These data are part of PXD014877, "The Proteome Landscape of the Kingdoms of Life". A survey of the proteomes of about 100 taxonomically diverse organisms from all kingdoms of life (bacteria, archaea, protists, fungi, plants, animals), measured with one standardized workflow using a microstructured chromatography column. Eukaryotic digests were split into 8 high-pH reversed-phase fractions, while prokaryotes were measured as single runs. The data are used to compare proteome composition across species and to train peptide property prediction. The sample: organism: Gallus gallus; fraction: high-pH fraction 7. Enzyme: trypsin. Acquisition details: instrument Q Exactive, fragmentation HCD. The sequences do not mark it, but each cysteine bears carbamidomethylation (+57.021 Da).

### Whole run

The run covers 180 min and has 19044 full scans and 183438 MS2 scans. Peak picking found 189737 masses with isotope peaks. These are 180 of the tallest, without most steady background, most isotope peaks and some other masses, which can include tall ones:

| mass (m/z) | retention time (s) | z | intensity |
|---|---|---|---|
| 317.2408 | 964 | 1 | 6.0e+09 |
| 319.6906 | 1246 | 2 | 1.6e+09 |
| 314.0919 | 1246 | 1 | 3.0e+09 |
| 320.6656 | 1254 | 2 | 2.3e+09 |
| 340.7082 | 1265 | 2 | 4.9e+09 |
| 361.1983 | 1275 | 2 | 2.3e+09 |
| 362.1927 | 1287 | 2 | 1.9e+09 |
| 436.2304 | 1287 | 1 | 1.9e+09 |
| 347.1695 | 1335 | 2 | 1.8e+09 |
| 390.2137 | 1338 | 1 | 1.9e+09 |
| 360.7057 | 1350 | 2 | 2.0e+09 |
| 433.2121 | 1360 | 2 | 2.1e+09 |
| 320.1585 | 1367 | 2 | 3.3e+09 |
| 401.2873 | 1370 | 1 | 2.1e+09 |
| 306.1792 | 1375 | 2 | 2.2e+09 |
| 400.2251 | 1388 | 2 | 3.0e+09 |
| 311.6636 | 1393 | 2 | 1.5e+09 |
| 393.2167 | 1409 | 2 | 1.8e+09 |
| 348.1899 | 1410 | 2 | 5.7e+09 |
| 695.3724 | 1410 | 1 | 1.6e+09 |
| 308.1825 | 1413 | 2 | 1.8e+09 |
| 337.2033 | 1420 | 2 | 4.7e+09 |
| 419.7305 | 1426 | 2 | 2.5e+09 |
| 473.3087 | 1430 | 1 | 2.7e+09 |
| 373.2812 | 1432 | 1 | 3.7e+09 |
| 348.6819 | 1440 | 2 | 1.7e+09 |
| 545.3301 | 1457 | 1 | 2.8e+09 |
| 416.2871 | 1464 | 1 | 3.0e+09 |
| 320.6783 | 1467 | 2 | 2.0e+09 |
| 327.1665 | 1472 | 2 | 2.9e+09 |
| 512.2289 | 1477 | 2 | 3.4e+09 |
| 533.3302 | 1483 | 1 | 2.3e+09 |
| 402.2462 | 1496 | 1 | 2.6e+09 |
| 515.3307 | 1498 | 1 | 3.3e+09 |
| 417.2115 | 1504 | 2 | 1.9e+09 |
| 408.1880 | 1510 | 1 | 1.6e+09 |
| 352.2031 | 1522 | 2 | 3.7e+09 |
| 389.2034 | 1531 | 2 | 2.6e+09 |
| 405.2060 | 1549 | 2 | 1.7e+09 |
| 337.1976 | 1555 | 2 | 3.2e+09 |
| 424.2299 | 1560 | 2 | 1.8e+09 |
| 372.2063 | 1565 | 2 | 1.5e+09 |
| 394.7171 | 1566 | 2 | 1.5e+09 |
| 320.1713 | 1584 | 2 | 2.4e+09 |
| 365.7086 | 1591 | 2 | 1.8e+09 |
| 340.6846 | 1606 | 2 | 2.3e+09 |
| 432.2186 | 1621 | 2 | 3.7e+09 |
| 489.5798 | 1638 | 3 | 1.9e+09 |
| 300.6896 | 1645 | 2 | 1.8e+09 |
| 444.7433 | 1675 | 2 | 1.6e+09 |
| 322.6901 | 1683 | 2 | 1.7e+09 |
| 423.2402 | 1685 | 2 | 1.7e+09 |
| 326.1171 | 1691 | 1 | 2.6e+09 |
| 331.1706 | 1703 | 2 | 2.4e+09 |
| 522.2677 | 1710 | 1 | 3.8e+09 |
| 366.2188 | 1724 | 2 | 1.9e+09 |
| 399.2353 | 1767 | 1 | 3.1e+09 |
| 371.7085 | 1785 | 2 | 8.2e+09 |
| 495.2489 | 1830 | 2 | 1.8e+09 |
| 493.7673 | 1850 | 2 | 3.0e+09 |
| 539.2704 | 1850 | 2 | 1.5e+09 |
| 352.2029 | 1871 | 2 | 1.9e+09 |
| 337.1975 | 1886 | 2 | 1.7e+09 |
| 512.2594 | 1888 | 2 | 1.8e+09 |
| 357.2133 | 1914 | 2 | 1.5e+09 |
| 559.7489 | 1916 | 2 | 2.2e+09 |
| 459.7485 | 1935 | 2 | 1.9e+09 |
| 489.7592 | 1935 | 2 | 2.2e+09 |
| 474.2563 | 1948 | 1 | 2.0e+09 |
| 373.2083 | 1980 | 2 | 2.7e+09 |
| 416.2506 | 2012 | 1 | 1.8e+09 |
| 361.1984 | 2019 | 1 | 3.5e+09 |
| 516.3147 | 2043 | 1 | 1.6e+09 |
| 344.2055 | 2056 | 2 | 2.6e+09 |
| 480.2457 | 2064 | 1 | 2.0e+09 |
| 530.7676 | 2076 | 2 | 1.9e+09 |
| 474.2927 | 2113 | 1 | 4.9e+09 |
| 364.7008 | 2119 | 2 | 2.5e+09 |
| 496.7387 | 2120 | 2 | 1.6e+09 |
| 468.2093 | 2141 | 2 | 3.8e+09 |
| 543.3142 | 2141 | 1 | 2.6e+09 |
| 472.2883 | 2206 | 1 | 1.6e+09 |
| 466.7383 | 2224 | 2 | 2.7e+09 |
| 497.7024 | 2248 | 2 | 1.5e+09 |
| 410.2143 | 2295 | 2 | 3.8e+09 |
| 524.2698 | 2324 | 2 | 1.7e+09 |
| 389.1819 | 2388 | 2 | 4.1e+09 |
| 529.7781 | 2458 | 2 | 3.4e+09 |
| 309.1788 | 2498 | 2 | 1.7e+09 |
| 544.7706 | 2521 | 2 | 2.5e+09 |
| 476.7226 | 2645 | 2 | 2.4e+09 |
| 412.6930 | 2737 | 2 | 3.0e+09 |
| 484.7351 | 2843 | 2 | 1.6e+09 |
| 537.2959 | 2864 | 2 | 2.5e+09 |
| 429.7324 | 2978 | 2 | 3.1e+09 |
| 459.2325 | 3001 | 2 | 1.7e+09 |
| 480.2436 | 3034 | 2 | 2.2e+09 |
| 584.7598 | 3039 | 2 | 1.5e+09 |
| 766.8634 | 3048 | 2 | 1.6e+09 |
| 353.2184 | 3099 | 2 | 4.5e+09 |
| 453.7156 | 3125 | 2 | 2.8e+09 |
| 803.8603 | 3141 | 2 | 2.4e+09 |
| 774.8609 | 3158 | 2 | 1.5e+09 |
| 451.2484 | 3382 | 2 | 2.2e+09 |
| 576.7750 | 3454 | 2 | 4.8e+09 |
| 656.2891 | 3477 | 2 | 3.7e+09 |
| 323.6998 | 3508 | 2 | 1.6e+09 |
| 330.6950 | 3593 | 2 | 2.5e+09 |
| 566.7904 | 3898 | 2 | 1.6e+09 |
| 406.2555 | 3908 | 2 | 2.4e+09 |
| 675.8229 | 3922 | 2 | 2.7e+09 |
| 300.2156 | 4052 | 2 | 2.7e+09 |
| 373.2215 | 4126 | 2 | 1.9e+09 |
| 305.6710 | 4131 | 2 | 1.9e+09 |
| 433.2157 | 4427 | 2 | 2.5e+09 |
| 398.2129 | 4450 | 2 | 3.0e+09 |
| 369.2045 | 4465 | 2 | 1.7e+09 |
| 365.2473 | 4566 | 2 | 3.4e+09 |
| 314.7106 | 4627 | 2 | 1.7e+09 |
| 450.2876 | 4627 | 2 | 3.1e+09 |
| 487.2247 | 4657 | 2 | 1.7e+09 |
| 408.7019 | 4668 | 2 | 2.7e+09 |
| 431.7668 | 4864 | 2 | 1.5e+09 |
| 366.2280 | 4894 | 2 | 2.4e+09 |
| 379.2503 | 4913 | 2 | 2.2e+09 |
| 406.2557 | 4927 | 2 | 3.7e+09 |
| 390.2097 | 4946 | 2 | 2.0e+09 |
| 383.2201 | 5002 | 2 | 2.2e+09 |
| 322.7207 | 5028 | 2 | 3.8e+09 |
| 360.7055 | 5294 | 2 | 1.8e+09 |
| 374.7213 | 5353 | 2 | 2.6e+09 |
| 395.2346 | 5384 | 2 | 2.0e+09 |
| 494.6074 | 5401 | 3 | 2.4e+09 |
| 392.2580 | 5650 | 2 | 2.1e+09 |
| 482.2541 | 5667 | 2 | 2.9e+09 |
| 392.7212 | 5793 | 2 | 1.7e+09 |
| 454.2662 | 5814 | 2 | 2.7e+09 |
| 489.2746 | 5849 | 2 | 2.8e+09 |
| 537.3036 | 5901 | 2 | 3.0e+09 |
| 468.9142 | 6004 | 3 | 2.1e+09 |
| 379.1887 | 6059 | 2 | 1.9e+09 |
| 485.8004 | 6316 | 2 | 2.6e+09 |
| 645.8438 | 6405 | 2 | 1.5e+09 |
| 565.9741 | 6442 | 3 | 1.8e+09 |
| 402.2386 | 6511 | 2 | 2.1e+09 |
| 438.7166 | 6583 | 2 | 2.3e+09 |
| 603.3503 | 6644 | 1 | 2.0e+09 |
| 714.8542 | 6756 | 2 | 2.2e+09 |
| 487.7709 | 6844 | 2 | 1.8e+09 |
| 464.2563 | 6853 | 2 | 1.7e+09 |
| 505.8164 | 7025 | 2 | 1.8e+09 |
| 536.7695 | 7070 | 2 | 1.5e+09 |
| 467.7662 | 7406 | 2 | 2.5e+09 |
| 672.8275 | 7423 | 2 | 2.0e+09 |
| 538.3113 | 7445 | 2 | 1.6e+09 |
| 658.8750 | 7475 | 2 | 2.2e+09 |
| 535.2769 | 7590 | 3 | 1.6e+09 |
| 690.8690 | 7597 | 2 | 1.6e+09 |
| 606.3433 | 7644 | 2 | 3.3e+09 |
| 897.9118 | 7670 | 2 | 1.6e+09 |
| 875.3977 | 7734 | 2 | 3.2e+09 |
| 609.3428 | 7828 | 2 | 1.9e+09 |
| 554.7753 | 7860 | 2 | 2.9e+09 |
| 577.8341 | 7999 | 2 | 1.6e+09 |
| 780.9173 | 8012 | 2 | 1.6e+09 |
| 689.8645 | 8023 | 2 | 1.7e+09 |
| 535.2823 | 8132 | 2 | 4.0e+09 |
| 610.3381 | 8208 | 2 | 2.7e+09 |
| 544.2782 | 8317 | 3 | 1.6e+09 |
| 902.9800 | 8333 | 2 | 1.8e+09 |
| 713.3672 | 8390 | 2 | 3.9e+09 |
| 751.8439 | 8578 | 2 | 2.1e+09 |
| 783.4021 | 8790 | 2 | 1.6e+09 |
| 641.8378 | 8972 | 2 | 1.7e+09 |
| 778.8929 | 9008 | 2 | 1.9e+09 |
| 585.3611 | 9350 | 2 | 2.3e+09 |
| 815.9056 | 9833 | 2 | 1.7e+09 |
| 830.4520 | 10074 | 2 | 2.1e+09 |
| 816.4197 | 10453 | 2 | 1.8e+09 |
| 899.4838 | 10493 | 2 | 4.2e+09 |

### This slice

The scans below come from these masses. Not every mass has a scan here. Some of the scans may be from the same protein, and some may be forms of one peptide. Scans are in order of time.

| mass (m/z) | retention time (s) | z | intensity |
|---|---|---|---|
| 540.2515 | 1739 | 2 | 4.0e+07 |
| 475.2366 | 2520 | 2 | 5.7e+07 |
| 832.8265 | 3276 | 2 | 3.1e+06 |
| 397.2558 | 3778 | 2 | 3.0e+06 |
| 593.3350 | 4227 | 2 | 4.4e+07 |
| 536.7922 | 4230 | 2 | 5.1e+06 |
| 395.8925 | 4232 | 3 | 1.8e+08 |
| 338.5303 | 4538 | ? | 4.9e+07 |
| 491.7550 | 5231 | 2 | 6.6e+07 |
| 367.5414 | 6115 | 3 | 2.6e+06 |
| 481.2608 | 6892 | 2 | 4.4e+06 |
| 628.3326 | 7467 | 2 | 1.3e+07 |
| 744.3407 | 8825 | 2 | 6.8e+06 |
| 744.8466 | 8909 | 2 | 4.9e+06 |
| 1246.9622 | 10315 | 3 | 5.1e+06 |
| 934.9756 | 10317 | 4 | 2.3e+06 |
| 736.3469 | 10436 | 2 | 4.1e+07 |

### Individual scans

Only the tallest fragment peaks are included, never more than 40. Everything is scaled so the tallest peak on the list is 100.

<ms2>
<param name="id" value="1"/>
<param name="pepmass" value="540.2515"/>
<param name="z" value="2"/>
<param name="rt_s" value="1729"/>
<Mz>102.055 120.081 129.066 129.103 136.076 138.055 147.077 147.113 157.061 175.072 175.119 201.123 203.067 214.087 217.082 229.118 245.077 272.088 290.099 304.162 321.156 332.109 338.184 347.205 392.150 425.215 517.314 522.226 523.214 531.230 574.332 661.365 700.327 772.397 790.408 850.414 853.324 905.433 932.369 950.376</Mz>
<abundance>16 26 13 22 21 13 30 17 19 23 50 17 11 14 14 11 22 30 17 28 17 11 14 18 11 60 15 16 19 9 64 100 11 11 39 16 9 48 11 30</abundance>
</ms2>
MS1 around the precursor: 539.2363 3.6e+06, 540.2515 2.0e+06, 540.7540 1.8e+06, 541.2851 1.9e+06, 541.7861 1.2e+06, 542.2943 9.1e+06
Fragment matches: 102.055 -> E immonium, 147.077 -> a2, 157.061 -> b2-H2O, 175.072 -> b2, 175.119 -> y1, 203.067 -> SD internal, 217.082 -> ES internal, 245.077 -> DE internal, 272.088 -> b3-H2O, 290.099 -> b3, 332.109 -> SDE internal, 347.205 -> y3, 517.314 -> y5, 574.332 -> y6, 661.365 -> y7, 772.397 -> y8-H2O, 790.408 -> y8, 905.433 -> y9
Ranking: {"SSDESGGLTAR": "secure, 99%"}
Source protein: LEM domain-containing protein 2 (LEMD2, A0A8V1AFN1)

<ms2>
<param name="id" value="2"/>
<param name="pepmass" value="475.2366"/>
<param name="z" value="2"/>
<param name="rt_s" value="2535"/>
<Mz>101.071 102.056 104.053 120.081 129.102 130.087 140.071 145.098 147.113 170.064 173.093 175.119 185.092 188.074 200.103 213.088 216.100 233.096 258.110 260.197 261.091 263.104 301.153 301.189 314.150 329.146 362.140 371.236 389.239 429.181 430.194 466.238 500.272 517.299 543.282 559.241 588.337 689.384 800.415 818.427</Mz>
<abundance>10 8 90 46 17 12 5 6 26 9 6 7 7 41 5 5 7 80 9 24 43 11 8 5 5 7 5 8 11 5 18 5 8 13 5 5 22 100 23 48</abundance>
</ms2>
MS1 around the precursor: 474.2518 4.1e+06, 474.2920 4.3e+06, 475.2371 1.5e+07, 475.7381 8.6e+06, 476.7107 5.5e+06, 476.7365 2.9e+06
Fragment matches: 101.071 -> Q immonium, 102.056 -> E immonium, 104.053 -> M immonium, 129.102 -> y1-H2O, 130.087 -> y1-NH3, 145.098 -> TA-CO internal, 147.113 -> y1, 173.093 -> TA internal, 200.103 -> AQ internal, 233.096 -> a2, 258.110 -> QE internal, 260.197 -> y2, 261.091 -> b2, 301.153 -> TAQ internal, 329.146 -> AQE internal, 362.140 -> b3, 389.239 -> y3, 430.194 -> ETAQ internal, 500.272 -> y4-NH3, 517.299 -> y4, 588.337 -> y5, 689.384 -> y6, 800.415 -> y7-H2O, 818.427 -> y7
Ranking: {"METAQELK": "secure, 99%"}
Source protein: Nucleoporin 58 (NUP58, Q5ZKL1)

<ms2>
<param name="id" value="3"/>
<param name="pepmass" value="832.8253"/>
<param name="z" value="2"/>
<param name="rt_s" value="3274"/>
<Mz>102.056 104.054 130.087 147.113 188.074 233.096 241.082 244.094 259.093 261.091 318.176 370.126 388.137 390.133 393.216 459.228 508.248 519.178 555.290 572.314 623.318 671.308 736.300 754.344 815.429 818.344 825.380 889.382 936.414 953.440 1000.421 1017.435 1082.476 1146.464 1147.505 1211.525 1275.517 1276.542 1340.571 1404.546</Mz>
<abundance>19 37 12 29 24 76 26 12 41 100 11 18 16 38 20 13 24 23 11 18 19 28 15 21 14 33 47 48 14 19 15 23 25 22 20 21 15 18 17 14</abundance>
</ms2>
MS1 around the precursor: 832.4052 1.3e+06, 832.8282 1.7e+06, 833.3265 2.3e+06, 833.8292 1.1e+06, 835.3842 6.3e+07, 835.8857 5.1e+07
Fragment matches: 102.056 -> E immonium, 104.054 -> M immonium, 130.087 -> y1-NH3, 147.113 -> y1, 233.096 -> a2, 241.082 -> EE-H2O internal, 259.093 -> EE internal, 261.091 -> b2, 370.126 -> EEE-H2O internal, 388.137 -> EEE internal, 390.133 -> b3, 393.216 -> y3, 508.248 -> y4, 519.178 -> b4, 671.308 -> y5, 754.344 -> y6-CH4SO, 818.344 -> y6, 825.380 -> y7-CH4SO, 889.382 -> y7, 953.440 -> y8-CH4SO, 1000.421 -> y8-NH3, 1017.435 -> y8, 1082.476 -> y9-CH4SO, 1211.525 -> y10-CH4SO, 1275.517 -> y10, 1340.571 -> y11-CH4SO, 1404.546 -> y11
Ranking: {"MEEEEQAM[Oxidation]YDM[Oxidation]VK": "secure, 99%"}
Source protein: LEM domain-containing protein 2 (LEMD2, A0A8V1AFN1)

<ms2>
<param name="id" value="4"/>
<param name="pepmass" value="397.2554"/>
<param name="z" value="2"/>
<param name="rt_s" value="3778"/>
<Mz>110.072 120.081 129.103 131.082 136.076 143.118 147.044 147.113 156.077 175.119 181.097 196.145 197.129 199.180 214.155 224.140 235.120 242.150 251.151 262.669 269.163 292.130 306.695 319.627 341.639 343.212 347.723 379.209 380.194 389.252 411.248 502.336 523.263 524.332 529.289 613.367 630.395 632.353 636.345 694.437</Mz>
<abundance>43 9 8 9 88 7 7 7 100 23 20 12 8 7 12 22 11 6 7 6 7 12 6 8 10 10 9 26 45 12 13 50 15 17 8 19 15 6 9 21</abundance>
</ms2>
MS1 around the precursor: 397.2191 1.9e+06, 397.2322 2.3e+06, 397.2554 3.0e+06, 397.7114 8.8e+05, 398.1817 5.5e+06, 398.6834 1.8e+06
Fragment matches: 110.072 -> H immonium, 129.103 -> a2, 175.119 -> y1, 262.669 -> y4 2+, 347.723 -> y6 2+, 411.248 -> y3, 524.332 -> y4, 694.437 -> y6
Ranking: {"VGILHVR": "probable, 95%"}
Source protein: LEM domain-containing protein 2 (LEMD2, A0A8V1AFN1)

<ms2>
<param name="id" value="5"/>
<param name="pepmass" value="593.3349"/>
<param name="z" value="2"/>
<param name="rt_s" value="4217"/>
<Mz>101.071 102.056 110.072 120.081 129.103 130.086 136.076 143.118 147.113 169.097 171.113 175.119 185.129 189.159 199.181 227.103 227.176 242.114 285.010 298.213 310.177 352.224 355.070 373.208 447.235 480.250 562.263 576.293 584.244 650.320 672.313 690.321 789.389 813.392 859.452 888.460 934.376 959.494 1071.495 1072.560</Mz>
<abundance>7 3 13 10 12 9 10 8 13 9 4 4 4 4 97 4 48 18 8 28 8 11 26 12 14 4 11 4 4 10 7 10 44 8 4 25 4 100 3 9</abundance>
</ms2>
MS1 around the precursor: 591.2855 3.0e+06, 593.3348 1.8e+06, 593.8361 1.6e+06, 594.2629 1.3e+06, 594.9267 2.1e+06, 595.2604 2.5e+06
Fragment matches: 101.071 -> Q immonium, 110.072 -> H immonium, 129.103 -> y1-H2O, 130.086 -> y1-NH3, 136.076 -> Y immonium, 143.118 -> AV-CO internal, 147.113 -> y1, 171.113 -> AV internal, 185.129 -> IA internal, 199.181 -> a2, 227.176 -> b2, 298.213 -> b3, 310.177 -> y2, 447.235 -> y3, 480.250 -> y8 2+, 562.263 -> y4, 672.313 -> y5-H2O, 690.321 -> y5, 789.389 -> y6, 888.460 -> y7, 959.494 -> y8
Ranking: {"IIAVVQDHYK": "secure, 99%"}
Source protein: LEM domain-containing protein 2 (LEMD2, A0A8V1AFN1)

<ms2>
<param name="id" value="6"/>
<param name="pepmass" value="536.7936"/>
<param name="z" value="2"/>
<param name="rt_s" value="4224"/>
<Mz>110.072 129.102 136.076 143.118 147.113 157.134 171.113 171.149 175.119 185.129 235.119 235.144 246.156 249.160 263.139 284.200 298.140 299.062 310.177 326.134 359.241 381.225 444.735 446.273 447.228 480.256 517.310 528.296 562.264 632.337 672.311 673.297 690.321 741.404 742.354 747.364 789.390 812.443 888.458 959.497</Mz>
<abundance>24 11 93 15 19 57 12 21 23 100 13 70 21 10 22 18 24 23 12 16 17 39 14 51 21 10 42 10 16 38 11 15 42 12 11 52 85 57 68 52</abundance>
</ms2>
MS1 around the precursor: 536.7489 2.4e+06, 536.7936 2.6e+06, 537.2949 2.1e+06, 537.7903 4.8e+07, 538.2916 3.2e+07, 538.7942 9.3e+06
Relative to scan 5, this peptide measures about 113.08 Da lighter. Recurring here: scan 5's y1, y2, y4, y5, y6, y7, y8 and y8 2+. Shifted by that mass: that scan's b3 to 185.129 (b2 here).
Fragment matches: 110.072 -> H immonium, 129.102 -> y1-H2O, 136.076 -> Y immonium, 143.118 -> AV-CO internal, 147.113 -> y1, 157.134 -> a2, 171.113 -> AV internal, 185.129 -> b2, 284.200 -> b3, 310.177 -> y2, 444.735 -> y7 2+, 480.256 -> y8 2+, 562.264 -> y4, 672.311 -> y5-H2O, 673.297 -> y5-NH3, 690.321 -> y5, 789.390 -> y6, 888.458 -> y7, 959.497 -> y8
Ranking: {"IAVVQDHYK": "secure, 99%"}
Source protein: LEM domain-containing protein 2 (LEMD2, A0A8V1AFN1)

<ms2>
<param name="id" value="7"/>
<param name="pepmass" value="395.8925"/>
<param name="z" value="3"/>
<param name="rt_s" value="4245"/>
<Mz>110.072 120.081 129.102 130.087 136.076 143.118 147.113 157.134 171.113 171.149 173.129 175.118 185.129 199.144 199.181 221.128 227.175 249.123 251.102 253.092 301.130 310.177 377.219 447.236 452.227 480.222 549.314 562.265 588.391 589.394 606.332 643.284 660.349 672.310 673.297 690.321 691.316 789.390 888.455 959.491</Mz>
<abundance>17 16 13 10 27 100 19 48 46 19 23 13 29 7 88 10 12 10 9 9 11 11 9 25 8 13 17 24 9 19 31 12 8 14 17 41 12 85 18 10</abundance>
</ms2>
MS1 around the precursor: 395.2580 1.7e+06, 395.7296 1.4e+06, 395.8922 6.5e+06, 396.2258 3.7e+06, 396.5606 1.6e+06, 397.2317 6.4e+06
Same neutral mass as scan 5, at another charge and at about the same time. Recurring here: that scan's y1, y2, y3, y4, y5, y6, y7 and y8.
Fragment matches: 110.072 -> H immonium, 129.102 -> y1-H2O, 130.087 -> y1-NH3, 136.076 -> Y immonium, 143.118 -> AV-CO internal, 147.113 -> y1, 157.134 -> IA-CO internal, 171.113 -> AV internal, 171.149 -> VV-CO internal, 185.129 -> IA internal, 199.144 -> VV internal, 199.181 -> a2, 227.175 -> b2, 253.092 -> DH internal, 301.130 -> HY internal, 310.177 -> y2, 447.236 -> y3, 480.222 -> VQDH internal, 562.265 -> y4, 672.310 -> y5-H2O, 673.297 -> y5-NH3, 690.321 -> y5, 789.390 -> y6, 888.455 -> y7, 959.491 -> y8
Ranking: {"IIAVVQDHYK": "secure, 99%"}
Source protein: LEM domain-containing protein 2 (LEMD2, A0A8V1AFN1)

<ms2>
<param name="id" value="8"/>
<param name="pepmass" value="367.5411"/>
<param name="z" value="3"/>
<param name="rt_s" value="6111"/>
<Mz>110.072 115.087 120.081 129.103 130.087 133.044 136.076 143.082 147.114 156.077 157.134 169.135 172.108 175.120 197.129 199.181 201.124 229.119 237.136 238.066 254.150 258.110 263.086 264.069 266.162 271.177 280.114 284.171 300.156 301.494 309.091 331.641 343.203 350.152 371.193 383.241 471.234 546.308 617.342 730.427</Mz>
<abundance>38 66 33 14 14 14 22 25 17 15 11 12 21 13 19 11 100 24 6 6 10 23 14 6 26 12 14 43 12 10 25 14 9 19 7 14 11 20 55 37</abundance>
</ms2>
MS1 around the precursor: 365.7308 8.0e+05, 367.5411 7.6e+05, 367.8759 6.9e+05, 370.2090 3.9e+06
Fragment matches: 110.072 -> H immonium, 115.087 -> a2, 129.103 -> y1-H2O, 130.087 -> y1-NH3, 136.076 -> Y immonium, 143.082 -> b2, 147.114 -> y1, 201.124 -> DI-CO internal, 229.119 -> DI internal, 237.136 -> VH internal, 258.110 -> b3, 266.162 -> y2-H2O, 284.171 -> y2, 300.156 -> ADI internal, 371.193 -> b4, 383.241 -> y3, 471.234 -> AYVH internal, 546.308 -> y4, 617.342 -> y5, 730.427 -> y6
Ranking: {"AADILAYVHK": "secure, 99%"}
Source protein: non-specific serine/threonine protein kinase (A0A8V0YTP2)

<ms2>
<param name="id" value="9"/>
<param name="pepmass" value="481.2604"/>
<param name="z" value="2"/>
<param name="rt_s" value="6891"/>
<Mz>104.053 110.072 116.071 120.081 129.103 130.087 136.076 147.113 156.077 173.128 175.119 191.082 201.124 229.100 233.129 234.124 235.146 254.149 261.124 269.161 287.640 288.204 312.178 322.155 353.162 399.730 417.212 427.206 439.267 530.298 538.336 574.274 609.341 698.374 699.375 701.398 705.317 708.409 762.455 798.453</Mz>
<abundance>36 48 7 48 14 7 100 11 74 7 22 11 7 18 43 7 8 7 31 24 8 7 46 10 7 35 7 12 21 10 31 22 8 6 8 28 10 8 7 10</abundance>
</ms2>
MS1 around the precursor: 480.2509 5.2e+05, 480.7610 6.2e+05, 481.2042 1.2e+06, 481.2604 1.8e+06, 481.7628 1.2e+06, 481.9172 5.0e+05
Fragment matches: 110.072 -> H immonium, 136.076 -> Y immonium, 156.077 -> y1, 233.129 -> a2, 261.124 -> b2, 269.161 -> y2, 399.730 -> y7 2+, 417.212 -> PYVG internal, 439.267 -> y4, 530.298 -> PYVGI internal, 538.336 -> y5, 701.398 -> y6, 798.453 -> y7
Ranking: {"YPYVGILH": "secure, 99%"}
Source protein: LEM domain-containing protein 2 (LEMD2, A0A8V1AFN1)

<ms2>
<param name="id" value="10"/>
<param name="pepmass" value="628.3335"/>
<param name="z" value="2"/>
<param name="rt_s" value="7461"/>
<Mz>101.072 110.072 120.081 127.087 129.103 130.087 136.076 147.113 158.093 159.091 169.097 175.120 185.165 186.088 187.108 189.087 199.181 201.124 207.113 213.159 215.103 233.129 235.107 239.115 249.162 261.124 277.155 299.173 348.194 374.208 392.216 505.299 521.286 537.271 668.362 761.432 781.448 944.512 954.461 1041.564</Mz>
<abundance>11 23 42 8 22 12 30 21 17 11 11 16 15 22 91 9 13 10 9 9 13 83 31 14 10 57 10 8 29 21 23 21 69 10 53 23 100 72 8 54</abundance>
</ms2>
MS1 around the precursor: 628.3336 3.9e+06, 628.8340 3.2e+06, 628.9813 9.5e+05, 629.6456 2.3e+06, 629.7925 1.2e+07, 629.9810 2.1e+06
Fragment matches: 129.103 -> y1-H2O, 130.087 -> y1-NH3, 136.076 -> Y immonium, 147.113 -> y1, 187.108 -> a2, 201.124 -> LS internal, 215.103 -> b2, 233.129 -> PY-CO internal, 249.162 -> YL-CO internal, 261.124 -> PY internal, 277.155 -> YL internal, 374.208 -> y4-H2O, 392.216 -> y4, 505.299 -> y5, 521.286 -> y9 2+, 537.271 -> PYLY internal, 668.362 -> y6, 781.448 -> y7, 944.512 -> y8, 1041.564 -> y9
Ranking: {"DVPYLYLSGTK": "secure, 99%"}
Source protein: tRNA wybutosine-synthesizing protein 5 (TYW5, E1C7T6)

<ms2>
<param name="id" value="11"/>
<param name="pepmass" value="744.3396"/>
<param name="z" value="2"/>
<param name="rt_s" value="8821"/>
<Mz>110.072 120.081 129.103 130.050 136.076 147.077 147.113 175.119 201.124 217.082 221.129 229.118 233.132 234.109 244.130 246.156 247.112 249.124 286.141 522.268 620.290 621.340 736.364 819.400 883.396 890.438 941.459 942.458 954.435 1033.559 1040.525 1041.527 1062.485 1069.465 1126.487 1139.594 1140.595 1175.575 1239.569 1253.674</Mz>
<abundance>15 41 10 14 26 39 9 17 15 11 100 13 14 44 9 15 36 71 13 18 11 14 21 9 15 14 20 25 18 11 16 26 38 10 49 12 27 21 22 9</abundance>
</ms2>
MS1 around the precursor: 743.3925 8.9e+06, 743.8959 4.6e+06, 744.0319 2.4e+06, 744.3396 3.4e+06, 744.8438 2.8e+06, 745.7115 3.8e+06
Fragment matches: 120.081 -> F immonium, 175.119 -> y1, 221.129 -> a2, 246.156 -> y2, 249.124 -> b2, 286.141 -> LGD internal, 522.268 -> y4, 620.290 -> y11 2+, 621.340 -> y5, 736.364 -> y6, 819.400 -> y7-CH4SO, 883.396 -> y7, 890.438 -> y8-CH4SO, 954.435 -> y8, 1062.485 -> y10-CH4SO, 1069.465 -> y9, 1126.487 -> y10, 1175.575 -> y11-CH4SO, 1239.569 -> y11
Ranking: {"TFLGDAM[Oxidation]DVFEAR": "probable, 90%"}
Source protein: Nucleoporin 58 (NUP58, Q5ZKL1)

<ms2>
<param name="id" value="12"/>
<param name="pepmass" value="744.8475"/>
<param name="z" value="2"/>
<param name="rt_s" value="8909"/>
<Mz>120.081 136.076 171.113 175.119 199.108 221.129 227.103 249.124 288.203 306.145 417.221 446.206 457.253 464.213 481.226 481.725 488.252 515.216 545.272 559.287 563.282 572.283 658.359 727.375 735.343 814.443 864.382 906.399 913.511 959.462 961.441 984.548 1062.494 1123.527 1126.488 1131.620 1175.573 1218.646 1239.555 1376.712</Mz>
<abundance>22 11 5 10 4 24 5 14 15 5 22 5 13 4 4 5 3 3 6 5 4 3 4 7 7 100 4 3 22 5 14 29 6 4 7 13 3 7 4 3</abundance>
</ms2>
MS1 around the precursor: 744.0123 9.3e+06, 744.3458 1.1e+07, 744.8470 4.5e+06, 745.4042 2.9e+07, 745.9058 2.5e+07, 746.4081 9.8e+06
Fragment matches: 120.081 -> F immonium, 175.119 -> y1, 221.129 -> a2, 249.124 -> b2, 735.343 -> p-H2O 2+, 1126.488 -> y10, 1175.573 -> y11-CH4SO, 1239.555 -> y11
Ranking: {"TFLGDAM[Oxidation]DVFEAR with an M+1 precursor": "uncertain, 50%"}
Source protein: Nucleoporin 58 (NUP58, Q5ZKL1), if the peptide is right

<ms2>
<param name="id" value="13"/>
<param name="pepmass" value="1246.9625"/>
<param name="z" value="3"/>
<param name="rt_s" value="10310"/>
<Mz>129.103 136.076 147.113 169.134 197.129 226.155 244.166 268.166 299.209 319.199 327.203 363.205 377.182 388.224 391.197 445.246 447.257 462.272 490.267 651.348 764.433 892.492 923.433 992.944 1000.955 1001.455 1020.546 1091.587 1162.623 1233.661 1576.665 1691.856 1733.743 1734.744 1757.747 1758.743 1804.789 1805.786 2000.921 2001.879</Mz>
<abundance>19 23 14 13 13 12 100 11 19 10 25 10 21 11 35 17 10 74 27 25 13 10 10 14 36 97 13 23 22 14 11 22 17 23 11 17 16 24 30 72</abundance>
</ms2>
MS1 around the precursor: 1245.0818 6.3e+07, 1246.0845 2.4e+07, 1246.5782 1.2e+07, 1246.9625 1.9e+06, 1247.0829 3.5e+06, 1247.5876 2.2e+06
Fragment matches: 129.103 -> y1-H2O, 147.113 -> y1, 319.199 -> y3, 447.257 -> y4, 651.348 -> y6, 764.433 -> y7, 892.492 -> y8, 1020.546 -> y9, 1091.587 -> y10, 1162.623 -> y11, 1233.661 -> y12, 1691.856 -> b14
Ranking: {"IVQTLQQHNDLQCLPLSEEEQAAAQQLGFQTAK with an M+2 precursor": "probable, 90%"}
Source protein: Protein FAM33A (SKA2P1, A0A8V1AMR7)

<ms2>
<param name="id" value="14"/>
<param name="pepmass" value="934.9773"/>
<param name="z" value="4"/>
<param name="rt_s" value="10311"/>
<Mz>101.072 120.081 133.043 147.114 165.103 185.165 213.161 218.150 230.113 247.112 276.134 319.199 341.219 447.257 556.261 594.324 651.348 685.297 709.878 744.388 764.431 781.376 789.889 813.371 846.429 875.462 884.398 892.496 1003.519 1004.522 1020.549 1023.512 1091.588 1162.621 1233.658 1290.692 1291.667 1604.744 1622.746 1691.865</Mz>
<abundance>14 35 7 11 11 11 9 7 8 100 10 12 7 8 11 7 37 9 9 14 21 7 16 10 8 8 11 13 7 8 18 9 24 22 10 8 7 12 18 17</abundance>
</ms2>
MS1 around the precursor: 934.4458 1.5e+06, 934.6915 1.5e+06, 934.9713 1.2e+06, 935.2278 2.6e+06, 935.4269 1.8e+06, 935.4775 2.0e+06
Fragment matches: 101.072 -> Q immonium, 120.081 -> F immonium, 133.043 -> C(cam) immonium, 147.114 -> y1, 185.165 -> a2, 213.161 -> b2, 218.150 -> y2, 230.113 -> QT internal, 276.134 -> FQ internal, 319.199 -> y3, 341.219 -> b3, 447.257 -> y4, 556.261 -> PLSEE internal, 594.324 -> y5, 651.348 -> y6, 709.878 -> b12 2+, 764.431 -> y7, 781.376 -> b13-NH3 2+, 789.889 -> b13 2+, 846.429 -> b14 2+, 875.462 -> y8-NH3, 892.496 -> y8, 1003.519 -> y9-NH3, 1004.522 -> y9-NH3 isotope, 1020.549 -> y9, 1023.512 -> y19 2+, 1091.588 -> y10, 1162.621 -> y11, 1233.658 -> y12, 1290.692 -> b11, 1691.865 -> b14
Ranking: {"IVQTLQQHNDLQCLPLSEEEQAAAQQLGFQTAK": "probable, 90%"}
Source protein: Protein FAM33A (SKA2P1, A0A8V1AMR7)

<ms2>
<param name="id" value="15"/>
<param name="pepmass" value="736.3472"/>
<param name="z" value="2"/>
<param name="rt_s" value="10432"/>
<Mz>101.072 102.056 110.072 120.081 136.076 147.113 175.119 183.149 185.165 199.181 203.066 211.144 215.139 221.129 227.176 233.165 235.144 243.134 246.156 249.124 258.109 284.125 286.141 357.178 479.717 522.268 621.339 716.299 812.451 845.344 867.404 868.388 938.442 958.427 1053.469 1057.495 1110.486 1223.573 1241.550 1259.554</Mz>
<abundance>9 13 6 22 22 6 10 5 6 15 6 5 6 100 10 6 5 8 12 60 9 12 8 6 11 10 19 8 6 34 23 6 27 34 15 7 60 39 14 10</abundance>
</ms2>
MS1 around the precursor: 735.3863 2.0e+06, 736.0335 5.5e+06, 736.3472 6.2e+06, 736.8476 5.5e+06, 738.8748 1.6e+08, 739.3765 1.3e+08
Relative to scan 11, this peptide measures about 15.98 Da lighter. Shared peaks include that scan's b2, y1, y2, y4 and y5. Moved by the same mass: scan 11's y7 to 867.404, y8 to 938.442, y9 to 1053.469, y10 to 1110.486, y11 to 1223.573.
Fragment matches: 102.056 -> E immonium, 120.081 -> F immonium, 175.119 -> y1, 221.129 -> a2, 246.156 -> y2, 249.124 -> b2, 286.141 -> LGD internal, 357.178 -> LGDA internal, 522.268 -> y4, 621.339 -> y5, 867.404 -> y7, 938.442 -> y8, 1053.469 -> y9, 1110.486 -> y10, 1223.573 -> y11
Ranking: {"TFLGDAMDVFEAR": "secure, 99%"}
Source protein: Nucleoporin 58 (NUP58, Q5ZKL1)

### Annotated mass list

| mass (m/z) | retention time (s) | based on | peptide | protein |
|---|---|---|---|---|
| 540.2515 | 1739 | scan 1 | SSDESGGLTAR | LEMD2 |
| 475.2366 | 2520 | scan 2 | METAQELK | NUP58 |
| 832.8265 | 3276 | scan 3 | MEEEEQAM[Oxidation]YDM[Oxidation]VK | LEMD2 |
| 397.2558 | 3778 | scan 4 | VGILHVR | LEMD2 |
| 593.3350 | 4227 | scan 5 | IIAVVQDHYK | LEMD2 |
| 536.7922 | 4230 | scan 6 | IAVVQDHYK | LEMD2 |
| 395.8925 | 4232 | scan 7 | IIAVVQDHYK | LEMD2 |
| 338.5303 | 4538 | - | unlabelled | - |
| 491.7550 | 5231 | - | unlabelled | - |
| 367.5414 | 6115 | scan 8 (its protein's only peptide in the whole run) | AADILAYVHK | non-specific serine/threonine protein kinase (A0A8V0YTP2) (rests on one peptide) |
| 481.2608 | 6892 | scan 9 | YPYVGILH | LEMD2 |
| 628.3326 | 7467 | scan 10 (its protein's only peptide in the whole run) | DVPYLYLSGTK | TYW5 (rests on one peptide) |
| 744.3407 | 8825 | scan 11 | TFLGDAM[Oxidation]DVFEAR | NUP58 |
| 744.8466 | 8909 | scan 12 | TFLGDAM[Oxidation]DVFEAR with an M+1 precursor (uncertain) | NUP58, if the peptide is right |
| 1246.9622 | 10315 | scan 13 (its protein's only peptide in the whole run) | IVQTLQQHNDLQCLPLSEEEQAAAQQLGFQTAK with an M+2 precursor | SKA2P1 (rests on one peptide) |
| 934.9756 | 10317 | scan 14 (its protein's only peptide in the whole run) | IVQTLQQHNDLQCLPLSEEEQAAAQQLGFQTAK | SKA2P1 (rests on one peptide) |
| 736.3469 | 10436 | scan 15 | TFLGDAMDVFEAR | NUP58 |

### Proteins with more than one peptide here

- Scans 1, 3, 4, 5, 6, 7 and 9: 6 peptides of LEM domain-containing protein 2 (LEMD2, A0A8V1AFN1). These scans cover residues 268-278, 616-628, 630-639 and 648-657 of its 715 residues.
- Scans 2, 11 and 15: 2 peptides of Nucleoporin 58 (NUP58, Q5ZKL1). These scans cover residues 315-322 and 425-437 of its 601 residues. Scan 12 may belong here too.